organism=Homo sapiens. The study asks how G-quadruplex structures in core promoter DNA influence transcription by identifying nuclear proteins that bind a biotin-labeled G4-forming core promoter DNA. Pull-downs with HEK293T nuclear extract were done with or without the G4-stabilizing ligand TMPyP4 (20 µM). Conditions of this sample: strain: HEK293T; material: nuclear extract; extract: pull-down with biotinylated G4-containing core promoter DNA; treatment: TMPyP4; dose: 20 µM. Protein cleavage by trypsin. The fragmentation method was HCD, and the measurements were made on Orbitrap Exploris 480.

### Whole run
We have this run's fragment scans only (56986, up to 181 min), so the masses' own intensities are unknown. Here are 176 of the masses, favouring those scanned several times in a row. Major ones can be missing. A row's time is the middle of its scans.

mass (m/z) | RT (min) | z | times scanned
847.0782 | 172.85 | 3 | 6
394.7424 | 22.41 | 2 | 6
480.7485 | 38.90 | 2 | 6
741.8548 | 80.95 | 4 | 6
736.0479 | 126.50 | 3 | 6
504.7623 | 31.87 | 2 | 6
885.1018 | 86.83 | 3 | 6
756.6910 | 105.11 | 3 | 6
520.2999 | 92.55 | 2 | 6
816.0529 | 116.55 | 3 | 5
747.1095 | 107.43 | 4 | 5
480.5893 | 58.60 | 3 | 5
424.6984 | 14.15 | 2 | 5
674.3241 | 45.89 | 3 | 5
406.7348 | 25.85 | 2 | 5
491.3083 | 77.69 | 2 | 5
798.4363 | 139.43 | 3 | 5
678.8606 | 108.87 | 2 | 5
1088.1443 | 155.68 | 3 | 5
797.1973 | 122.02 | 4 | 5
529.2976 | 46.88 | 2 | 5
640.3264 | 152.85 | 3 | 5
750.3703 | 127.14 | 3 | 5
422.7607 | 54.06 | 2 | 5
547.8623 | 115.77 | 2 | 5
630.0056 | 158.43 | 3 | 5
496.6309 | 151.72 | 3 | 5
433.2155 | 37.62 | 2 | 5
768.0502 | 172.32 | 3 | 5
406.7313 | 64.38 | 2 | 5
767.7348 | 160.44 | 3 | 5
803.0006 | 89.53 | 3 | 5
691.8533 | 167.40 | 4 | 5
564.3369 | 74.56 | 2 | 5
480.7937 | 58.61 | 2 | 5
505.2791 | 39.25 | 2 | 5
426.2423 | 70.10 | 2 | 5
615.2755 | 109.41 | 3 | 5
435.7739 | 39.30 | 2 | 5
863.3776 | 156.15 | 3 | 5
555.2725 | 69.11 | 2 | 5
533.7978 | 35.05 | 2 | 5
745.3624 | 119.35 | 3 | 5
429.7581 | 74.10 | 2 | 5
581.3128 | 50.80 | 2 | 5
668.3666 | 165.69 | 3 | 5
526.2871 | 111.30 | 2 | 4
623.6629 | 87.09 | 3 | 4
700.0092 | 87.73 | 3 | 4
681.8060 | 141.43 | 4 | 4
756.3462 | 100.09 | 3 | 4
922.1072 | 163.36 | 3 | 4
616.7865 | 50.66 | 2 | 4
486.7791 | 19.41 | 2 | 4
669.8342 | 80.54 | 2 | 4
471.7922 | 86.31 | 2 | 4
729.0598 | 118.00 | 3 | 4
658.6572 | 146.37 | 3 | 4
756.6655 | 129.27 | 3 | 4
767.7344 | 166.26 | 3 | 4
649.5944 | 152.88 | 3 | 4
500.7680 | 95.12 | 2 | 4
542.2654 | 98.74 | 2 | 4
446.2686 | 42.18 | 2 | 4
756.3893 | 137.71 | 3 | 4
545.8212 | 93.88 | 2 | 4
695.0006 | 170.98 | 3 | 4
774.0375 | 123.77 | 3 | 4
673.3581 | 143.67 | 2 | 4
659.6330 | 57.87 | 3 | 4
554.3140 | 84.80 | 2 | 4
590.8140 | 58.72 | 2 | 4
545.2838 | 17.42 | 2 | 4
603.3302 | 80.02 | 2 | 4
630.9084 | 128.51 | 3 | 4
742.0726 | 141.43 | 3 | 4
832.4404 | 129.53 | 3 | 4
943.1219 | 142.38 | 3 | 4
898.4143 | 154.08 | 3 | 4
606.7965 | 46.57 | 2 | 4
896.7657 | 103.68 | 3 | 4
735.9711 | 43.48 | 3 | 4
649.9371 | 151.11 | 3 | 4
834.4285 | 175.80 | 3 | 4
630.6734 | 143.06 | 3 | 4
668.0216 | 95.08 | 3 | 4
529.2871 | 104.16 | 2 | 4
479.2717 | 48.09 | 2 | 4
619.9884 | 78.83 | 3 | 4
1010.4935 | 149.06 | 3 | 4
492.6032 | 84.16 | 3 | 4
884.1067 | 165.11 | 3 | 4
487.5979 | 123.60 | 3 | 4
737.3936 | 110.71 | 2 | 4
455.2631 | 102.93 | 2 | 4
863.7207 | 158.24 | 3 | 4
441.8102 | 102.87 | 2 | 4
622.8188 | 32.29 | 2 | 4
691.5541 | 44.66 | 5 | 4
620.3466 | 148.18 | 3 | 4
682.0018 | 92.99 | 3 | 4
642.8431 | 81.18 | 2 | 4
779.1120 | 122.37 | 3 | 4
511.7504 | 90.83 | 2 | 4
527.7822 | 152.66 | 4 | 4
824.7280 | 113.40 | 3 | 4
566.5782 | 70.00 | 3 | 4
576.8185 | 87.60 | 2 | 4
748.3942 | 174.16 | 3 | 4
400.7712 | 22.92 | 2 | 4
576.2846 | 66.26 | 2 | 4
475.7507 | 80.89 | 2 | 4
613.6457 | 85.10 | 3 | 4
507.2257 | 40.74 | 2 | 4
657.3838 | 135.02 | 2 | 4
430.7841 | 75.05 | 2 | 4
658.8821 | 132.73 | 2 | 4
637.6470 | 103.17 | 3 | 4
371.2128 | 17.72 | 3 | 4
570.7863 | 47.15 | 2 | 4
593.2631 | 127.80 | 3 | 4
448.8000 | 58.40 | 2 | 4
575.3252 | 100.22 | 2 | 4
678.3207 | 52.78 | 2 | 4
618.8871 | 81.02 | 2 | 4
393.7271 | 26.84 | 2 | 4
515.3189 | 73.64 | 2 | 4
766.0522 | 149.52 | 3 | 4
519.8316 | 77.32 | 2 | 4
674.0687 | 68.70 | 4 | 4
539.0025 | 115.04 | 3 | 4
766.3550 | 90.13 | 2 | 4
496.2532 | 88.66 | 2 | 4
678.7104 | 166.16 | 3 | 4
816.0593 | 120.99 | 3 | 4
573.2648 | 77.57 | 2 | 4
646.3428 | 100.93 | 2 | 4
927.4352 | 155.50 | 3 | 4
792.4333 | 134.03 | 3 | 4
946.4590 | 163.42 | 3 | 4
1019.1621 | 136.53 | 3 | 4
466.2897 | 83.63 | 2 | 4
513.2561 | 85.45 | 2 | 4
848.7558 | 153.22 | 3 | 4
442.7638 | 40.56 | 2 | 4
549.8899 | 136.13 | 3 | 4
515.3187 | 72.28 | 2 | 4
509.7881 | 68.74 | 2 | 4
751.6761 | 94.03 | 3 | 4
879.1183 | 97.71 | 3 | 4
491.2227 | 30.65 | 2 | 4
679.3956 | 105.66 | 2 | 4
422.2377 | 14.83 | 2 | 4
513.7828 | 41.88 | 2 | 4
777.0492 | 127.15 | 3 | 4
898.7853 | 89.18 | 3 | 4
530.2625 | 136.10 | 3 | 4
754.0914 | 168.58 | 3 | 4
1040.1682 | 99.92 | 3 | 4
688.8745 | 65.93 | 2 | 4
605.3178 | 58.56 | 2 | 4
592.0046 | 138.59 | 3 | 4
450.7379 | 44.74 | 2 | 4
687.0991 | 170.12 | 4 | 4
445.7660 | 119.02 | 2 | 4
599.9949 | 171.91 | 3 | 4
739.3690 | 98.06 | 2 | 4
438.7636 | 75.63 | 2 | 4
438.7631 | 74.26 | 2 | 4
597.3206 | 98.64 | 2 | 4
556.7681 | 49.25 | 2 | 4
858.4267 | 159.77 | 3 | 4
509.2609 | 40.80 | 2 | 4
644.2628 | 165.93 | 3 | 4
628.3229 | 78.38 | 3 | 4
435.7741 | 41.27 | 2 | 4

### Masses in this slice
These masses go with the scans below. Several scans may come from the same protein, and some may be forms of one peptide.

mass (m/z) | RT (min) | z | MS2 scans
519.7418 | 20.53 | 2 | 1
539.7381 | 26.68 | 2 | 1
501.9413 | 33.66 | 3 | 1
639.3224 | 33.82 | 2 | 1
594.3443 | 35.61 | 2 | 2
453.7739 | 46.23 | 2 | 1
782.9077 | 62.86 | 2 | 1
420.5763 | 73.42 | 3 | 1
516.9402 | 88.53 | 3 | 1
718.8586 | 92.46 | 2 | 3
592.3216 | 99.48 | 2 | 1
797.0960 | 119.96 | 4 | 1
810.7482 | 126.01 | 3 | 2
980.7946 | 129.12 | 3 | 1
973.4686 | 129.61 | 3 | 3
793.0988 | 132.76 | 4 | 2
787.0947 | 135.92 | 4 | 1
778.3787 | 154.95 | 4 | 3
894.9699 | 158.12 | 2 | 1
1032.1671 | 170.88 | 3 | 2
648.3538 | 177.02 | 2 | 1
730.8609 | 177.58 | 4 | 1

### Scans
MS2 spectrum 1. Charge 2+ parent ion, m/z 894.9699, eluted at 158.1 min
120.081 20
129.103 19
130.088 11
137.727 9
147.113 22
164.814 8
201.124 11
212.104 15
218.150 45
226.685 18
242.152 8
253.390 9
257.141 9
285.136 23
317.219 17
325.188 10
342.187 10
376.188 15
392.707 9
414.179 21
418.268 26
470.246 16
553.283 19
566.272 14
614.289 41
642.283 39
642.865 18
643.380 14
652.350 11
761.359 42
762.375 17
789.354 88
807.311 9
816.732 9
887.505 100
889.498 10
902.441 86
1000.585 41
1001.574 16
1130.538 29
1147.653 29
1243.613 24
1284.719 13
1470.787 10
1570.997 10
Interpretation: LDFEHFLPMLQTVAK
Conf.: 99%
Runners-up: none in contention
Assigned peaks: 120.081 imm F, 129.103 y1-H2O, 130.088 y1-NH3, 147.113 y1, 201.124 a2, 218.150 y2, 242.152 internal-LQ, 257.141 internal-HF-CO, 285.136 internal-HF, 317.219 y3, 342.187 internal-LPM, 376.188 b3, 414.179 internal-FEH, 418.268 y4, 470.246 internal-PMLQ, 642.283 b5, 642.865 y11^2, 761.359 a6, 789.354 b6, 887.505 y8, 902.441 b7, 1000.585 y9, 1130.538 b9, 1147.653 y10, 1243.613 b10, 1284.719 y11

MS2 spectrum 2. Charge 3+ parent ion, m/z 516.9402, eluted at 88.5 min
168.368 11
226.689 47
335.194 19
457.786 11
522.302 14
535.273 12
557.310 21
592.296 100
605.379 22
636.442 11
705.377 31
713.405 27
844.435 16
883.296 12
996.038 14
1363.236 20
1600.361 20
Interpretation: KEWLVGMLGAESTK
Conf.: 90%
Runners-up: none in contention
Assigned peaks: 335.194 y3, 535.273 y5, 557.310 b4, 592.296 y6, 705.377 y7, 713.405 b6, 844.435 b7

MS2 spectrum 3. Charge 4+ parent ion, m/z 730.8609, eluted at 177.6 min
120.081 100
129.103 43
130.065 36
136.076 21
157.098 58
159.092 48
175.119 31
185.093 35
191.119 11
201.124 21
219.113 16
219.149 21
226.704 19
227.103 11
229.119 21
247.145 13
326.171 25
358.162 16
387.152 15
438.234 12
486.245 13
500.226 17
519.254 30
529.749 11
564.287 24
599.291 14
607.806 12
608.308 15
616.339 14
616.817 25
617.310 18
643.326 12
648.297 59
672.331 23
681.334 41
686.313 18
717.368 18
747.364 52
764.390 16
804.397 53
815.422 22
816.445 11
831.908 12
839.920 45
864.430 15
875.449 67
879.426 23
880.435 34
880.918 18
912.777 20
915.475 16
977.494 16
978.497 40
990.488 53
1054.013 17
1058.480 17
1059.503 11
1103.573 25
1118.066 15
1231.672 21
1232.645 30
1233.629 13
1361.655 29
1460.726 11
Interpretation: SPSDLWKEDLAAFVEELDKVESQER
Conf.: 99%
Runners-up: none in contention
Assigned peaks: 120.081 imm F, 157.098 a2, 159.092 imm W, 175.119 y1, 185.093 b2, 191.119 internal-AF-CO, 201.124 internal-DL-CO, 219.113 internal-AF, 219.149 internal-FV-CO, 229.119 internal-DL, 247.145 internal-FV, 358.162 internal-EDL, 387.152 b4, 438.234 y7^2, 519.254 y4, 529.749 b9^2, 607.806 y10-H2O^2, 608.308 y10-H2O^2 M+1, 616.817 y10^2, 648.297 y5, 672.331 y11-H2O^2, 681.334 y11^2, 686.313 b6, 747.364 y6, 804.397 y13^2, 839.920 y14^2, 875.449 y7, 912.777 y23^3, 990.488 y8, 1054.013 y18^2, 1058.480 b9, 1103.573 y9, 1118.066 y19^2, 1361.655 y11, 1460.726 b13

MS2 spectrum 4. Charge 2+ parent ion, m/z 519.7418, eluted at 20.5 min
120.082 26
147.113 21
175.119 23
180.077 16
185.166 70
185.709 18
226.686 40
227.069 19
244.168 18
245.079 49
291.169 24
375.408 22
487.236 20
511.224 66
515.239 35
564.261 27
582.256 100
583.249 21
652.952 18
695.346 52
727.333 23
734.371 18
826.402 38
Interpretation: EDVLAGM(diox)SGK
Conf.: 90%
Runners-up: none in contention
Assigned peaks: 147.113 y1, 227.069 b2-H2O, 245.079 b2, 291.169 y3, 511.224 y5, 582.256 y6, 695.346 y7

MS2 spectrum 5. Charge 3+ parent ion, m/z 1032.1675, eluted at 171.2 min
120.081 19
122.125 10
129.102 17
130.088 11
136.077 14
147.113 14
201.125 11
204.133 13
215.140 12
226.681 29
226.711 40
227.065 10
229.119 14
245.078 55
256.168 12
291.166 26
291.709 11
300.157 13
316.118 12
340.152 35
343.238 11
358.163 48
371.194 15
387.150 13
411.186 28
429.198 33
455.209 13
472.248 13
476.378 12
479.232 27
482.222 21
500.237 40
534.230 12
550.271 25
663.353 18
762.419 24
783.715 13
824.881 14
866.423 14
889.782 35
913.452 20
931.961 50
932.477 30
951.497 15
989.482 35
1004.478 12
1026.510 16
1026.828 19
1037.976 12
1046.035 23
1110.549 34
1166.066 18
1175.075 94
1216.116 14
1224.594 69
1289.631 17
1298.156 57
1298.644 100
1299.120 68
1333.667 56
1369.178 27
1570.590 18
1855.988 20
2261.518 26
Compared with scan 4, the neutral mass is about 2056.01 Da heavier. The peaks in common include scan 4's b2, y1 and y3.
Interpretation: EDLAAFVEELDKVESQEREDVLAGMSGK
Conf.: 99%
Runners-up: none in contention
Assigned peaks: 120.081 imm F, 129.102 y1-H2O, 130.088 y1-NH3, 147.113 y1, 201.125 internal-DL-CO, 204.133 y2, 227.065 b2-H2O, 229.119 internal-DL, 245.078 b2, 256.168 internal-LAA, 291.166 y3, 300.157 internal-DLA, 340.152 b3-H2O, 358.163 b3, 371.194 internal-DLAA, 411.186 b4-H2O, 429.198 b4, 479.232 y5, 482.222 b5-H2O, 500.237 b5, 550.271 y6, 663.353 y7, 762.419 y8, 931.961 y17^2, 989.482 y18^2, 1026.510 precursor-NH3^3, 1046.035 y19^2, 1110.549 y20^2, 1166.066 y21-H2O^2, 1175.075 y21^2, 1224.594 y22^2, 1289.631 y23-NH3^2, 1298.156 y23^2, 1333.667 y24^2, 1369.178 y25^2

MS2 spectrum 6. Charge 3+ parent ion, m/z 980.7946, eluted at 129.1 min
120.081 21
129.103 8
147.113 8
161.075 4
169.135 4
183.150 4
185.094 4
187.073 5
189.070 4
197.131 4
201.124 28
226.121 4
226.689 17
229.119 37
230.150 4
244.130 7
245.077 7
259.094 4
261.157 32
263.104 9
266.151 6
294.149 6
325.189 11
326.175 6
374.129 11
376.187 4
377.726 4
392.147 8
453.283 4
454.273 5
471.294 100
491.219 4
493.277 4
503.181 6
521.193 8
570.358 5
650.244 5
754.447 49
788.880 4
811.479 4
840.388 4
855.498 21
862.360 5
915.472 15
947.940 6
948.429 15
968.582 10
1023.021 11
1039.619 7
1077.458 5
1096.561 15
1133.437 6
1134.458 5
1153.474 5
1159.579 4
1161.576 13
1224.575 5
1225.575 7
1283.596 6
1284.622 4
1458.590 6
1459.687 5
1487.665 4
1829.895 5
Interpretation: VEFDEEFSGAPVEGAGEEALTPSVPINK plus a sodium ion in place of a proton (+21.982 Da), site not determined
Conf.: 90%
Runners-up: none in contention
Assigned peaks: 120.081 imm F, 129.103 y1-H2O, 147.113 y1, 169.135 internal-PV-CO, 185.094 internal-PS, 187.073 internal-GE, 197.131 internal-PV, 201.124 a2, 226.121 internal-GAP, 229.119 b2, 244.130 y2-NH3, 245.077 internal-DE, 259.094 internal-EE, 261.157 y2, 263.104 internal-FD, 325.189 internal-PIN, 376.187 b3, 377.726 y7^2, 392.147 internal-EFD, 453.283 y4-H2O, 454.273 y4-NH3, 471.294 y4, 491.219 b4, 521.193 internal-EFDE, 570.358 y5, 754.447 y7, 855.498 y8, 915.472 y18^2, 968.582 y9, 1023.021 y21^2, 1039.619 y10, 1096.561 y22^2, 1225.575 y24^2, 1458.590 b13

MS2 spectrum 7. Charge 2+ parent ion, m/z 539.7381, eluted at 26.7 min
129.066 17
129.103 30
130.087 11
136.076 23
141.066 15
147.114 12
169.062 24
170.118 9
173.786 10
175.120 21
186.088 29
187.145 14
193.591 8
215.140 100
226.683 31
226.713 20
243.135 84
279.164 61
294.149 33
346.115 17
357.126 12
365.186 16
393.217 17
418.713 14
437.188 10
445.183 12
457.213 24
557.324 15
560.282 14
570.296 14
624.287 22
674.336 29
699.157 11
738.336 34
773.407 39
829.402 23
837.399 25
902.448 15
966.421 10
Interpretation: GQC(cam)YLYM(ox)K
Conf.: 99%
Runners-up: none in contention
Assigned peaks: 129.103 y1-H2O, 130.087 y1-NH3, 136.076 imm Y, 147.114 y1, 169.062 b2-NH3, 186.088 b2, 294.149 y2, 346.115 b3, 393.217 y3-CH4SO, 437.188 internal-C(cam)YL, 457.213 y3, 570.296 y4

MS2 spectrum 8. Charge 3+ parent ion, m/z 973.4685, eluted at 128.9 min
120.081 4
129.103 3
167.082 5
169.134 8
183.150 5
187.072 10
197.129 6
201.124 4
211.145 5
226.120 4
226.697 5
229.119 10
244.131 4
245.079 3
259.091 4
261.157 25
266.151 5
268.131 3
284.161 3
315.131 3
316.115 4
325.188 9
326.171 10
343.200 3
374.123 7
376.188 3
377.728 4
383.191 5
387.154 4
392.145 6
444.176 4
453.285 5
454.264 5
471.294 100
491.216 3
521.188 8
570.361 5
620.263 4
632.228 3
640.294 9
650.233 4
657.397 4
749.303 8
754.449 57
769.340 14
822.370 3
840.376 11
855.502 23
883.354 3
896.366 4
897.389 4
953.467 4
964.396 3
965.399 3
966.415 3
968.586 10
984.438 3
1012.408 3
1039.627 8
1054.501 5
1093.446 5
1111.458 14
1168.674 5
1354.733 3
Relative to scan 6, the neutral mass is about 21.98 Da lighter. Recurring here: scan 6's y2, y4, y5, y7, y7^2, y8, y9 and y10.
Interpretation: VEFDEEFSGAPVEGAGEEALTPSVPINK
Conf.: 99%
Runners-up: none in contention
Assigned peaks: 120.081 imm F, 129.103 y1-H2O, 169.134 internal-PV-CO, 183.150 internal-PI-CO, 187.072 internal-EG, 197.129 internal-PV, 201.124 a2, 211.145 internal-PI, 226.120 internal-GAP, 229.119 b2, 244.131 y2-NH3, 245.079 internal-DE, 259.091 internal-EE, 261.157 y2, 266.151 internal-PSV-H2O, 284.161 internal-PSV, 315.131 internal-EGAG, 316.115 internal-GEE, 325.188 internal-PIN, 326.171 internal-PVE, 374.123 internal-DEE, 376.188 b3, 377.728 y7^2, 383.191 internal-PVEG, 387.154 internal-AGEE, 392.145 internal-EFD, 453.285 y4-H2O, 454.264 y4-NH3, 471.294 y4, 491.216 b4, 521.188 internal-EFDE, 570.361 y5, 620.263 b5, 657.397 y6, 749.303 b6, 754.449 y7, 855.502 y8, 896.366 b7, 965.399 b8-H2O, 968.586 y9, 1039.627 y10, 1093.446 b10-H2O, 1111.458 b10, 1168.674 y11, 1354.733 y13

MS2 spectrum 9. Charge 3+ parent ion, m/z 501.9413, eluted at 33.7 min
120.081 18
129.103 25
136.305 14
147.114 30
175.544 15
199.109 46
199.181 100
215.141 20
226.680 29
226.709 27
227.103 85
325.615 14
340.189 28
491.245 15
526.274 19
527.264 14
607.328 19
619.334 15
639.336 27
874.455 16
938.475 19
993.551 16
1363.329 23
Interpretation: IIPEITAM(ox)KADASK
Conf.: 90%
Runners-up: none in contention
Assigned peaks: 129.103 y1-H2O, 147.114 y1, 199.181 a2, 340.189 internal-IPE, 491.245 y5, 526.274 y10^2, 607.328 y12-CH4SO^2, 619.334 y6, 639.336 y12^2, 938.475 y9

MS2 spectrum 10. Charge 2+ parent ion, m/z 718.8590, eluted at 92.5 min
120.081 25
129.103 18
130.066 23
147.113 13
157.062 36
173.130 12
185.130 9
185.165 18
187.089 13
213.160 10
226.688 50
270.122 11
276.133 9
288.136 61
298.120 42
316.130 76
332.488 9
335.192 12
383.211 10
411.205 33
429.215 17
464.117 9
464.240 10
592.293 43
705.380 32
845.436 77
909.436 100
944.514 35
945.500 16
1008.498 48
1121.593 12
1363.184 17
Relative to scan 2, this peptide measures about 112.10 Da lighter. Shared peaks include that scan's y3, y6 and y7.
Interpretation: EWLVGM(ox)LGAESTK
Conf.: 99%
Runners-up: none in contention
Assigned peaks: 129.103 y1-H2O, 147.113 y1, 185.165 internal-LV-CO, 213.160 internal-LV, 288.136 a2, 298.120 b2-H2O, 316.130 b2, 335.192 y3, 411.205 b3-H2O, 429.215 b3, 464.240 y4, 592.293 y6, 705.380 y7, 845.436 b7, 909.436 y9, 944.514 y10-CH4SO, 1008.498 y10, 1121.593 y11

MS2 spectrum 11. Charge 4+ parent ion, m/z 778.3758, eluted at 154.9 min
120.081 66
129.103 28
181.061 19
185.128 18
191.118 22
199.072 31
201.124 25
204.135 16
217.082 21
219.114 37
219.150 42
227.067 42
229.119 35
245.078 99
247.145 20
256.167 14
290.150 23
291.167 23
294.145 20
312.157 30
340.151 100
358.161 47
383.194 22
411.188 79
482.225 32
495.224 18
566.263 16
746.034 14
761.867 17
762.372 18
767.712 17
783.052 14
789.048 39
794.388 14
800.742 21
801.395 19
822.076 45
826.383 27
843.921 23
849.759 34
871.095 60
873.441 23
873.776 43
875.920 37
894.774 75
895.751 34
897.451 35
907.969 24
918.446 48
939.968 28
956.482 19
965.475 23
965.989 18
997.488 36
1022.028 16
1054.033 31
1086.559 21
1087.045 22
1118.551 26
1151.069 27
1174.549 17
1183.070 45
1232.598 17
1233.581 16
Relative to scan 5, this peptide measures about 15.99 Da heavier. Recurring here: that scan's b2, b3, y2 and y3. Moved by the same mass, divided by the ion's charge: scan 5's y5 to 495.224, y6 to 566.263, y17^2 to 939.968, y18^2 to 997.488, y19^2 to 1054.033.
Interpretation: EDLAAFVEELDKVESQEREDVLAGM(ox)SGK
Conf.: 99%
Runners-up: none in contention
Assigned peaks: 120.081 imm F, 129.103 y1-H2O, 185.128 internal-LA, 191.118 internal-AF-CO, 201.124 internal-DL-CO, 204.135 y2, 217.082 a2, 219.114 internal-AF, 219.150 internal-FV-CO, 227.067 b2-H2O, 229.119 internal-DL, 245.078 b2, 247.145 internal-FV, 256.167 internal-LAA, 290.150 internal-AAF, 291.167 y3, 340.151 b3-H2O, 358.161 b3, 411.188 b4-H2O, 482.225 b5-H2O, 495.224 y5, 566.263 y6, 746.034 y20^3, 761.867 y14^2, 762.372 y14^2 M+1, 789.048 y21^3, 794.388 y15-CH4SO^2, 822.076 y22^3, 826.383 y15^2, 843.921 y16-CH4SO^2, 871.095 y23^3, 875.920 y16^2, 894.774 y24^3, 907.969 y17-CH4SO^2, 918.446 y25^3, 939.968 y17^2, 997.488 y18^2, 1022.028 y19-CH4SO^2, 1054.033 y19^2, 1118.551 y20^2, 1151.069 y21-CH4SO^2, 1174.549 y21-NH3^2, 1183.070 y21^2, 1232.598 y22^2

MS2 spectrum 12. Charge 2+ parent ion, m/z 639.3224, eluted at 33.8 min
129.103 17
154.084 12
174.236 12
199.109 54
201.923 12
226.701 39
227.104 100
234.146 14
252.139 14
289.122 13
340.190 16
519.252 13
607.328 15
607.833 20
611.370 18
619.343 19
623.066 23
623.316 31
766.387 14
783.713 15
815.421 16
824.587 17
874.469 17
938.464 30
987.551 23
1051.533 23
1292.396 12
Interpretation: PEITAM(ox)KADASK
Conf.: 75%
Runners-up: none in contention
Assigned peaks: 129.103 y1-H2O, 199.109 a2, 227.104 b2, 234.146 y2, 340.190 b3, 607.328 precursor-CH4SO^2, 607.833 precursor-CH4SO^2 M+1, 619.343 y6, 766.387 y7, 874.469 y9-CH4SO, 938.464 y9, 987.551 y10-CH4SO, 1051.533 y10

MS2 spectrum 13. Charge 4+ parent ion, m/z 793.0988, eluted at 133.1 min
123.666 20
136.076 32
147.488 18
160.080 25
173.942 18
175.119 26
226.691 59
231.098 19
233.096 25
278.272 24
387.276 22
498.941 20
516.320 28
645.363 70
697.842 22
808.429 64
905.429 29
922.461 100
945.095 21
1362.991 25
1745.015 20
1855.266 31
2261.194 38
Interpretation: MTEEEVEM(ox)LVAGHEDSNGC(cam)INYEELVR
Conf.: 85%
Runners-up: none in contention
Assigned peaks: 136.076 imm Y, 175.119 y1, 231.098 internal-TE, 233.096 b2, 387.276 y3, 516.320 y4, 645.363 y5, 808.429 y6, 905.429 y7-NH3, 922.461 y7

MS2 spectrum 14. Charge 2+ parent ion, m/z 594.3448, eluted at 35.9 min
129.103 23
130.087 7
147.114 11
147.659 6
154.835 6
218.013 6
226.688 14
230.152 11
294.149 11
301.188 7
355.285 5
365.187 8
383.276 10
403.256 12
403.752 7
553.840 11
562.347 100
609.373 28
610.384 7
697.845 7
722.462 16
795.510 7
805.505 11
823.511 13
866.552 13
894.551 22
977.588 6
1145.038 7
Interpretation: RIIPEITAM(ox)K
Conf.: 99%
Runners-up: none in contention
Assigned peaks: 129.103 y1-H2O, 130.087 y1-NH3, 147.114 y1, 230.152 y2-CH4SO, 294.149 y2, 301.188 y3-CH4SO, 355.285 a3, 365.187 y3, 383.276 b3, 403.256 b7-H2O^2, 403.752 b7-NH3^2, 562.347 precursor-CH4SO^2, 609.373 b5, 722.462 b6, 795.510 a7, 805.505 b7-H2O, 823.511 b7, 866.552 a8, 894.551 b8, 977.588 b9-CH4SO

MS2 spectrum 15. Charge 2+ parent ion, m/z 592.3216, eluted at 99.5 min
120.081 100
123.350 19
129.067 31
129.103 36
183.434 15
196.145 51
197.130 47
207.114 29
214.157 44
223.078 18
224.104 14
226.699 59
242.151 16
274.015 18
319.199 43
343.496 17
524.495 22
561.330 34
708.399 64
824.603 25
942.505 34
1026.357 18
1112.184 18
Interpretation: QISFFLEATK
Conf.: 90%
Runners-up: none in contention
Assigned peaks: 120.081 imm F, 129.103 y1-H2O, 214.157 a2, 242.151 b2, 319.199 y3, 561.330 y5, 708.399 y6, 942.505 y8

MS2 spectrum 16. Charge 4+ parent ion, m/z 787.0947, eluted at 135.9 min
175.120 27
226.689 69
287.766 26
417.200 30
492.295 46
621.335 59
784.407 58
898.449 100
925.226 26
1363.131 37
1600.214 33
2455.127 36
Interpretation: MTEEEVEM(ox)LVAGHEDSNGC(cam)INYEAFVR
Conf.: 30%
Runners-up: M(ox)TEEEVEMLVAGHEDSNGC(cam)INYEAFVR, 30%
Positional isomers that this scan does not fully resolve.
Assigned peaks (first sequence): 175.120 y1, 492.295 y4, 621.335 y5, 784.407 y6, 898.449 y7

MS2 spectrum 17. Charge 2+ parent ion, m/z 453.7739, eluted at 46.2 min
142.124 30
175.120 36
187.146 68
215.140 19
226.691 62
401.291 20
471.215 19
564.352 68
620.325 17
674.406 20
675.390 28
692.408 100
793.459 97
Interpretation: ITQYLIR
Conf.: 99%
Runners-up: none in contention
Assigned peaks: 175.120 y1, 187.146 a2, 215.140 b2, 401.291 y3, 564.352 y4, 675.390 y5-NH3, 692.408 y5, 793.459 y6

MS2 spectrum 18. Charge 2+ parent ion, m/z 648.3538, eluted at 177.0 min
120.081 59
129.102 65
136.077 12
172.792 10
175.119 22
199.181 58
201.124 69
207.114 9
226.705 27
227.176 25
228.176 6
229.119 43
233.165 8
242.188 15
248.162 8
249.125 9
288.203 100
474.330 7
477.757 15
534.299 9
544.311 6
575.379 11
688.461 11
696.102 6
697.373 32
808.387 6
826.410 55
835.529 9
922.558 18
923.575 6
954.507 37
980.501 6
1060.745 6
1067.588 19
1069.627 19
Interpretation: DILKEFFDLR
Conf.: 99%
Runners-up: none in contention
Assigned peaks: 120.081 imm F, 175.119 y1, 199.181 internal-IL-CO, 201.124 a2, 227.176 internal-IL, 229.119 b2, 242.188 internal-LK, 288.203 y2, 477.757 y7^2, 534.299 y8^2, 697.373 y5, 826.410 y6, 954.507 y7, 1067.588 y8

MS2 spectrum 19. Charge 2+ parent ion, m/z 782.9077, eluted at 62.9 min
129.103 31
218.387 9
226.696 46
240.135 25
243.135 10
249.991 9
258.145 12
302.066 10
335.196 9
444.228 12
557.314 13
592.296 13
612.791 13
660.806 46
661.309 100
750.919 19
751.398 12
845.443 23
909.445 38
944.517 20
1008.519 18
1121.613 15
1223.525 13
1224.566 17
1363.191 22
Relative to scan 2, the neutral mass is about 16.00 Da heavier. Recurring here: that scan's b4, y3 and y6.
Interpretation: KEWLVGM(ox)LGAESTK
Conf.: 90%
Runners-up: none in contention
Assigned peaks: 129.103 y1-H2O, 240.135 b2-H2O, 258.145 b2, 335.196 y3, 444.228 b3, 557.314 b4, 592.296 y6, 750.919 precursor-CH4SO^2, 845.443 y9-CH4SO, 909.445 y9, 944.517 y10-CH4SO, 1008.519 y10, 1121.613 y11

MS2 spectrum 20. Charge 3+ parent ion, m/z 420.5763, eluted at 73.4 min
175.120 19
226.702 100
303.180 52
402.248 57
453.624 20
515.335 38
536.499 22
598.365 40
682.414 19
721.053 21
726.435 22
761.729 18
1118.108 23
Interpretation: KDLIQM(ox)LVQR
Conf.: 99%
Runners-up: none in contention
Assigned peaks: 175.120 y1, 303.180 y2, 402.248 y3, 515.335 y4, 598.365 b5, 726.435 y6-CH4SO

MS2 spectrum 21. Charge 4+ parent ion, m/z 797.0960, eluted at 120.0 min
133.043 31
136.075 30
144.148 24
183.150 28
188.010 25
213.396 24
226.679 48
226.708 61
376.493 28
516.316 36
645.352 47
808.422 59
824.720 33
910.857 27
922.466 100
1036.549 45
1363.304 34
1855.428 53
Compared with scan 13, this peptide measures about 15.99 Da heavier. Shared peaks include that scan's y4, y5, y6 and y7.
Interpretation: M(ox)TEEEVEM(ox)LVAGHEDSNGC(cam)INYEELVR
Conf.: 60%
Runners-up: none in contention
Assigned peaks: 133.043 imm C(cam), 136.075 imm Y, 516.316 y4, 645.352 y5, 808.422 y6, 922.466 y7

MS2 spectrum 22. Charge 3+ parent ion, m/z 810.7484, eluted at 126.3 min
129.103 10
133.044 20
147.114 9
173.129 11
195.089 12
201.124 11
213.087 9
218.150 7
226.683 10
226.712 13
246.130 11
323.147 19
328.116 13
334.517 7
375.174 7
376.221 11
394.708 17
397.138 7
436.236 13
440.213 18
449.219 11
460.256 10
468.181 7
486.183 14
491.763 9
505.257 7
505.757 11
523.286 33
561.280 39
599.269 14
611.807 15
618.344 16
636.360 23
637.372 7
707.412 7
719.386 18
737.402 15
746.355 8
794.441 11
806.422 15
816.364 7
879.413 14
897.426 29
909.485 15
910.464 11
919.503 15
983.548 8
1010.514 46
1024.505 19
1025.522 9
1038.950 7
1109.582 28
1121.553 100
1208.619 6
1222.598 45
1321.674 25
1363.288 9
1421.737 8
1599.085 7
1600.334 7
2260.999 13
Interpretation: GHQLSITC(cam)LVVTPDDSAIFSAAK
Conf.: 99%
Runners-up: none in contention
Assigned peaks: 129.103 y1-H2O, 133.044 imm C(cam), 147.114 y1, 195.089 b2, 201.124 y2-NH3, 213.087 internal-PD, 218.150 y2, 323.147 b3, 328.116 internal-PDD, 375.174 internal-ITC(cam), 376.221 y4, 436.236 b4, 440.213 b8-H2O^2, 449.219 b8^2, 486.183 internal-PDDSA, 505.257 b5-H2O, 505.757 b9^2, 523.286 y5, 561.280 y11^2, 599.269 internal-PDDSAI, 611.807 y12^2, 618.344 b6-H2O, 636.360 y6, 707.412 y7, 719.386 b7-H2O, 737.402 b7, 794.441 y8, 879.413 b8-H2O, 897.426 b8, 909.485 y9, 1010.514 b9, 1024.505 y10, 1109.582 b10, 1121.553 y11, 1222.598 y12, 1321.674 y13

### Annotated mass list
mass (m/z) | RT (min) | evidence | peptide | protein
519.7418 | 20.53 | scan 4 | EDVLAGM(diox)SGK | TOP2B
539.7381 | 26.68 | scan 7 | GQC(cam)YLYM(ox)K | MAK16
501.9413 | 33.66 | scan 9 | IIPEITAM(ox)KADASK | TOP2B
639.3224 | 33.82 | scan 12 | PEITAM(ox)KADASK (uncertain) | TOP2B, if the peptide is right
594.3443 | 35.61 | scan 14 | RIIPEITAM(ox)K | TOP2B
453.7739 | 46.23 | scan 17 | ITQYLIR | MAK16
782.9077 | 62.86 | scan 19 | KEWLVGM(ox)LGAESTK | TOP2B
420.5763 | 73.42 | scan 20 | KDLIQM(ox)LVQR | TOP2B
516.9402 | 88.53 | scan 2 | KEWLVGMLGAESTK | TOP2B
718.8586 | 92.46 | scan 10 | EWLVGM(ox)LGAESTK | TOP2B
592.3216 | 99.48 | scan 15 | QISFFLEATK | NEK4
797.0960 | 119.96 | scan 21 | M(ox)TEEEVEM(ox)LVAGHEDSNGC(cam)INYEELVR (uncertain) | a variant or close relative of MYL6, if the peptide is right
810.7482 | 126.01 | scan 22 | GHQLSITC(cam)LVVTPDDSAIFSAAK | RRP9
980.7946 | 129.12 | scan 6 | VEFDEEFSGAPVEGAGEEALTPSVPINK plus a sodium ion in place of a proton (+21.982 Da), site not determined | TOP2B
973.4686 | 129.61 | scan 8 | VEFDEEFSGAPVEGAGEEALTPSVPINK | TOP2B
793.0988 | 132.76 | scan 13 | MTEEEVEM(ox)LVAGHEDSNGC(cam)INYEELVR | a variant or close relative of MYL6
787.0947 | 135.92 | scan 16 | MTEEEVEM(ox)LVAGHEDSNGC(cam)INYEAFVR (only a guess) | MYL6, if the peptide is right
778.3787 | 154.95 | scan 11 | EDLAAFVEELDKVESQEREDVLAGM(ox)SGK | TOP2B
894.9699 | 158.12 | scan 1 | LDFEHFLPMLQTVAK | MYL6
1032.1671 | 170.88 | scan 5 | EDLAAFVEELDKVESQEREDVLAGMSGK | TOP2B
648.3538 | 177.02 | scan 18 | DILKEFFDLR | TOP2B
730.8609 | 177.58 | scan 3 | SPSDLWKEDLAAFVEELDKVESQER | TOP2B

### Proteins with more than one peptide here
- Scans 1 and 13: 2 peptides of Myosin light polypeptide 6 (MYL6, P60660) or of its close relatives. Scans 16 and 21 may belong here too.
- Scans 2, 3, 4, 5, 6, 8, 9, 10, 11, 14, 18, 19 and 20: 10 peptides of DNA topoisomerase 2-beta (TOP2B, Q02880). These scans cover residues 1038-1047, 1055-1068, 1092-1101, 1180-1214, 1241-1255 and 1272-1299 of its 1626 residues. Scan 12 may belong here too.
- Scans 7 and 17: 2 peptides of Protein MAK16 homolog (MAK16, Q9BXY0). These scans cover residues 59-66 and 116-122 of its 300 residues.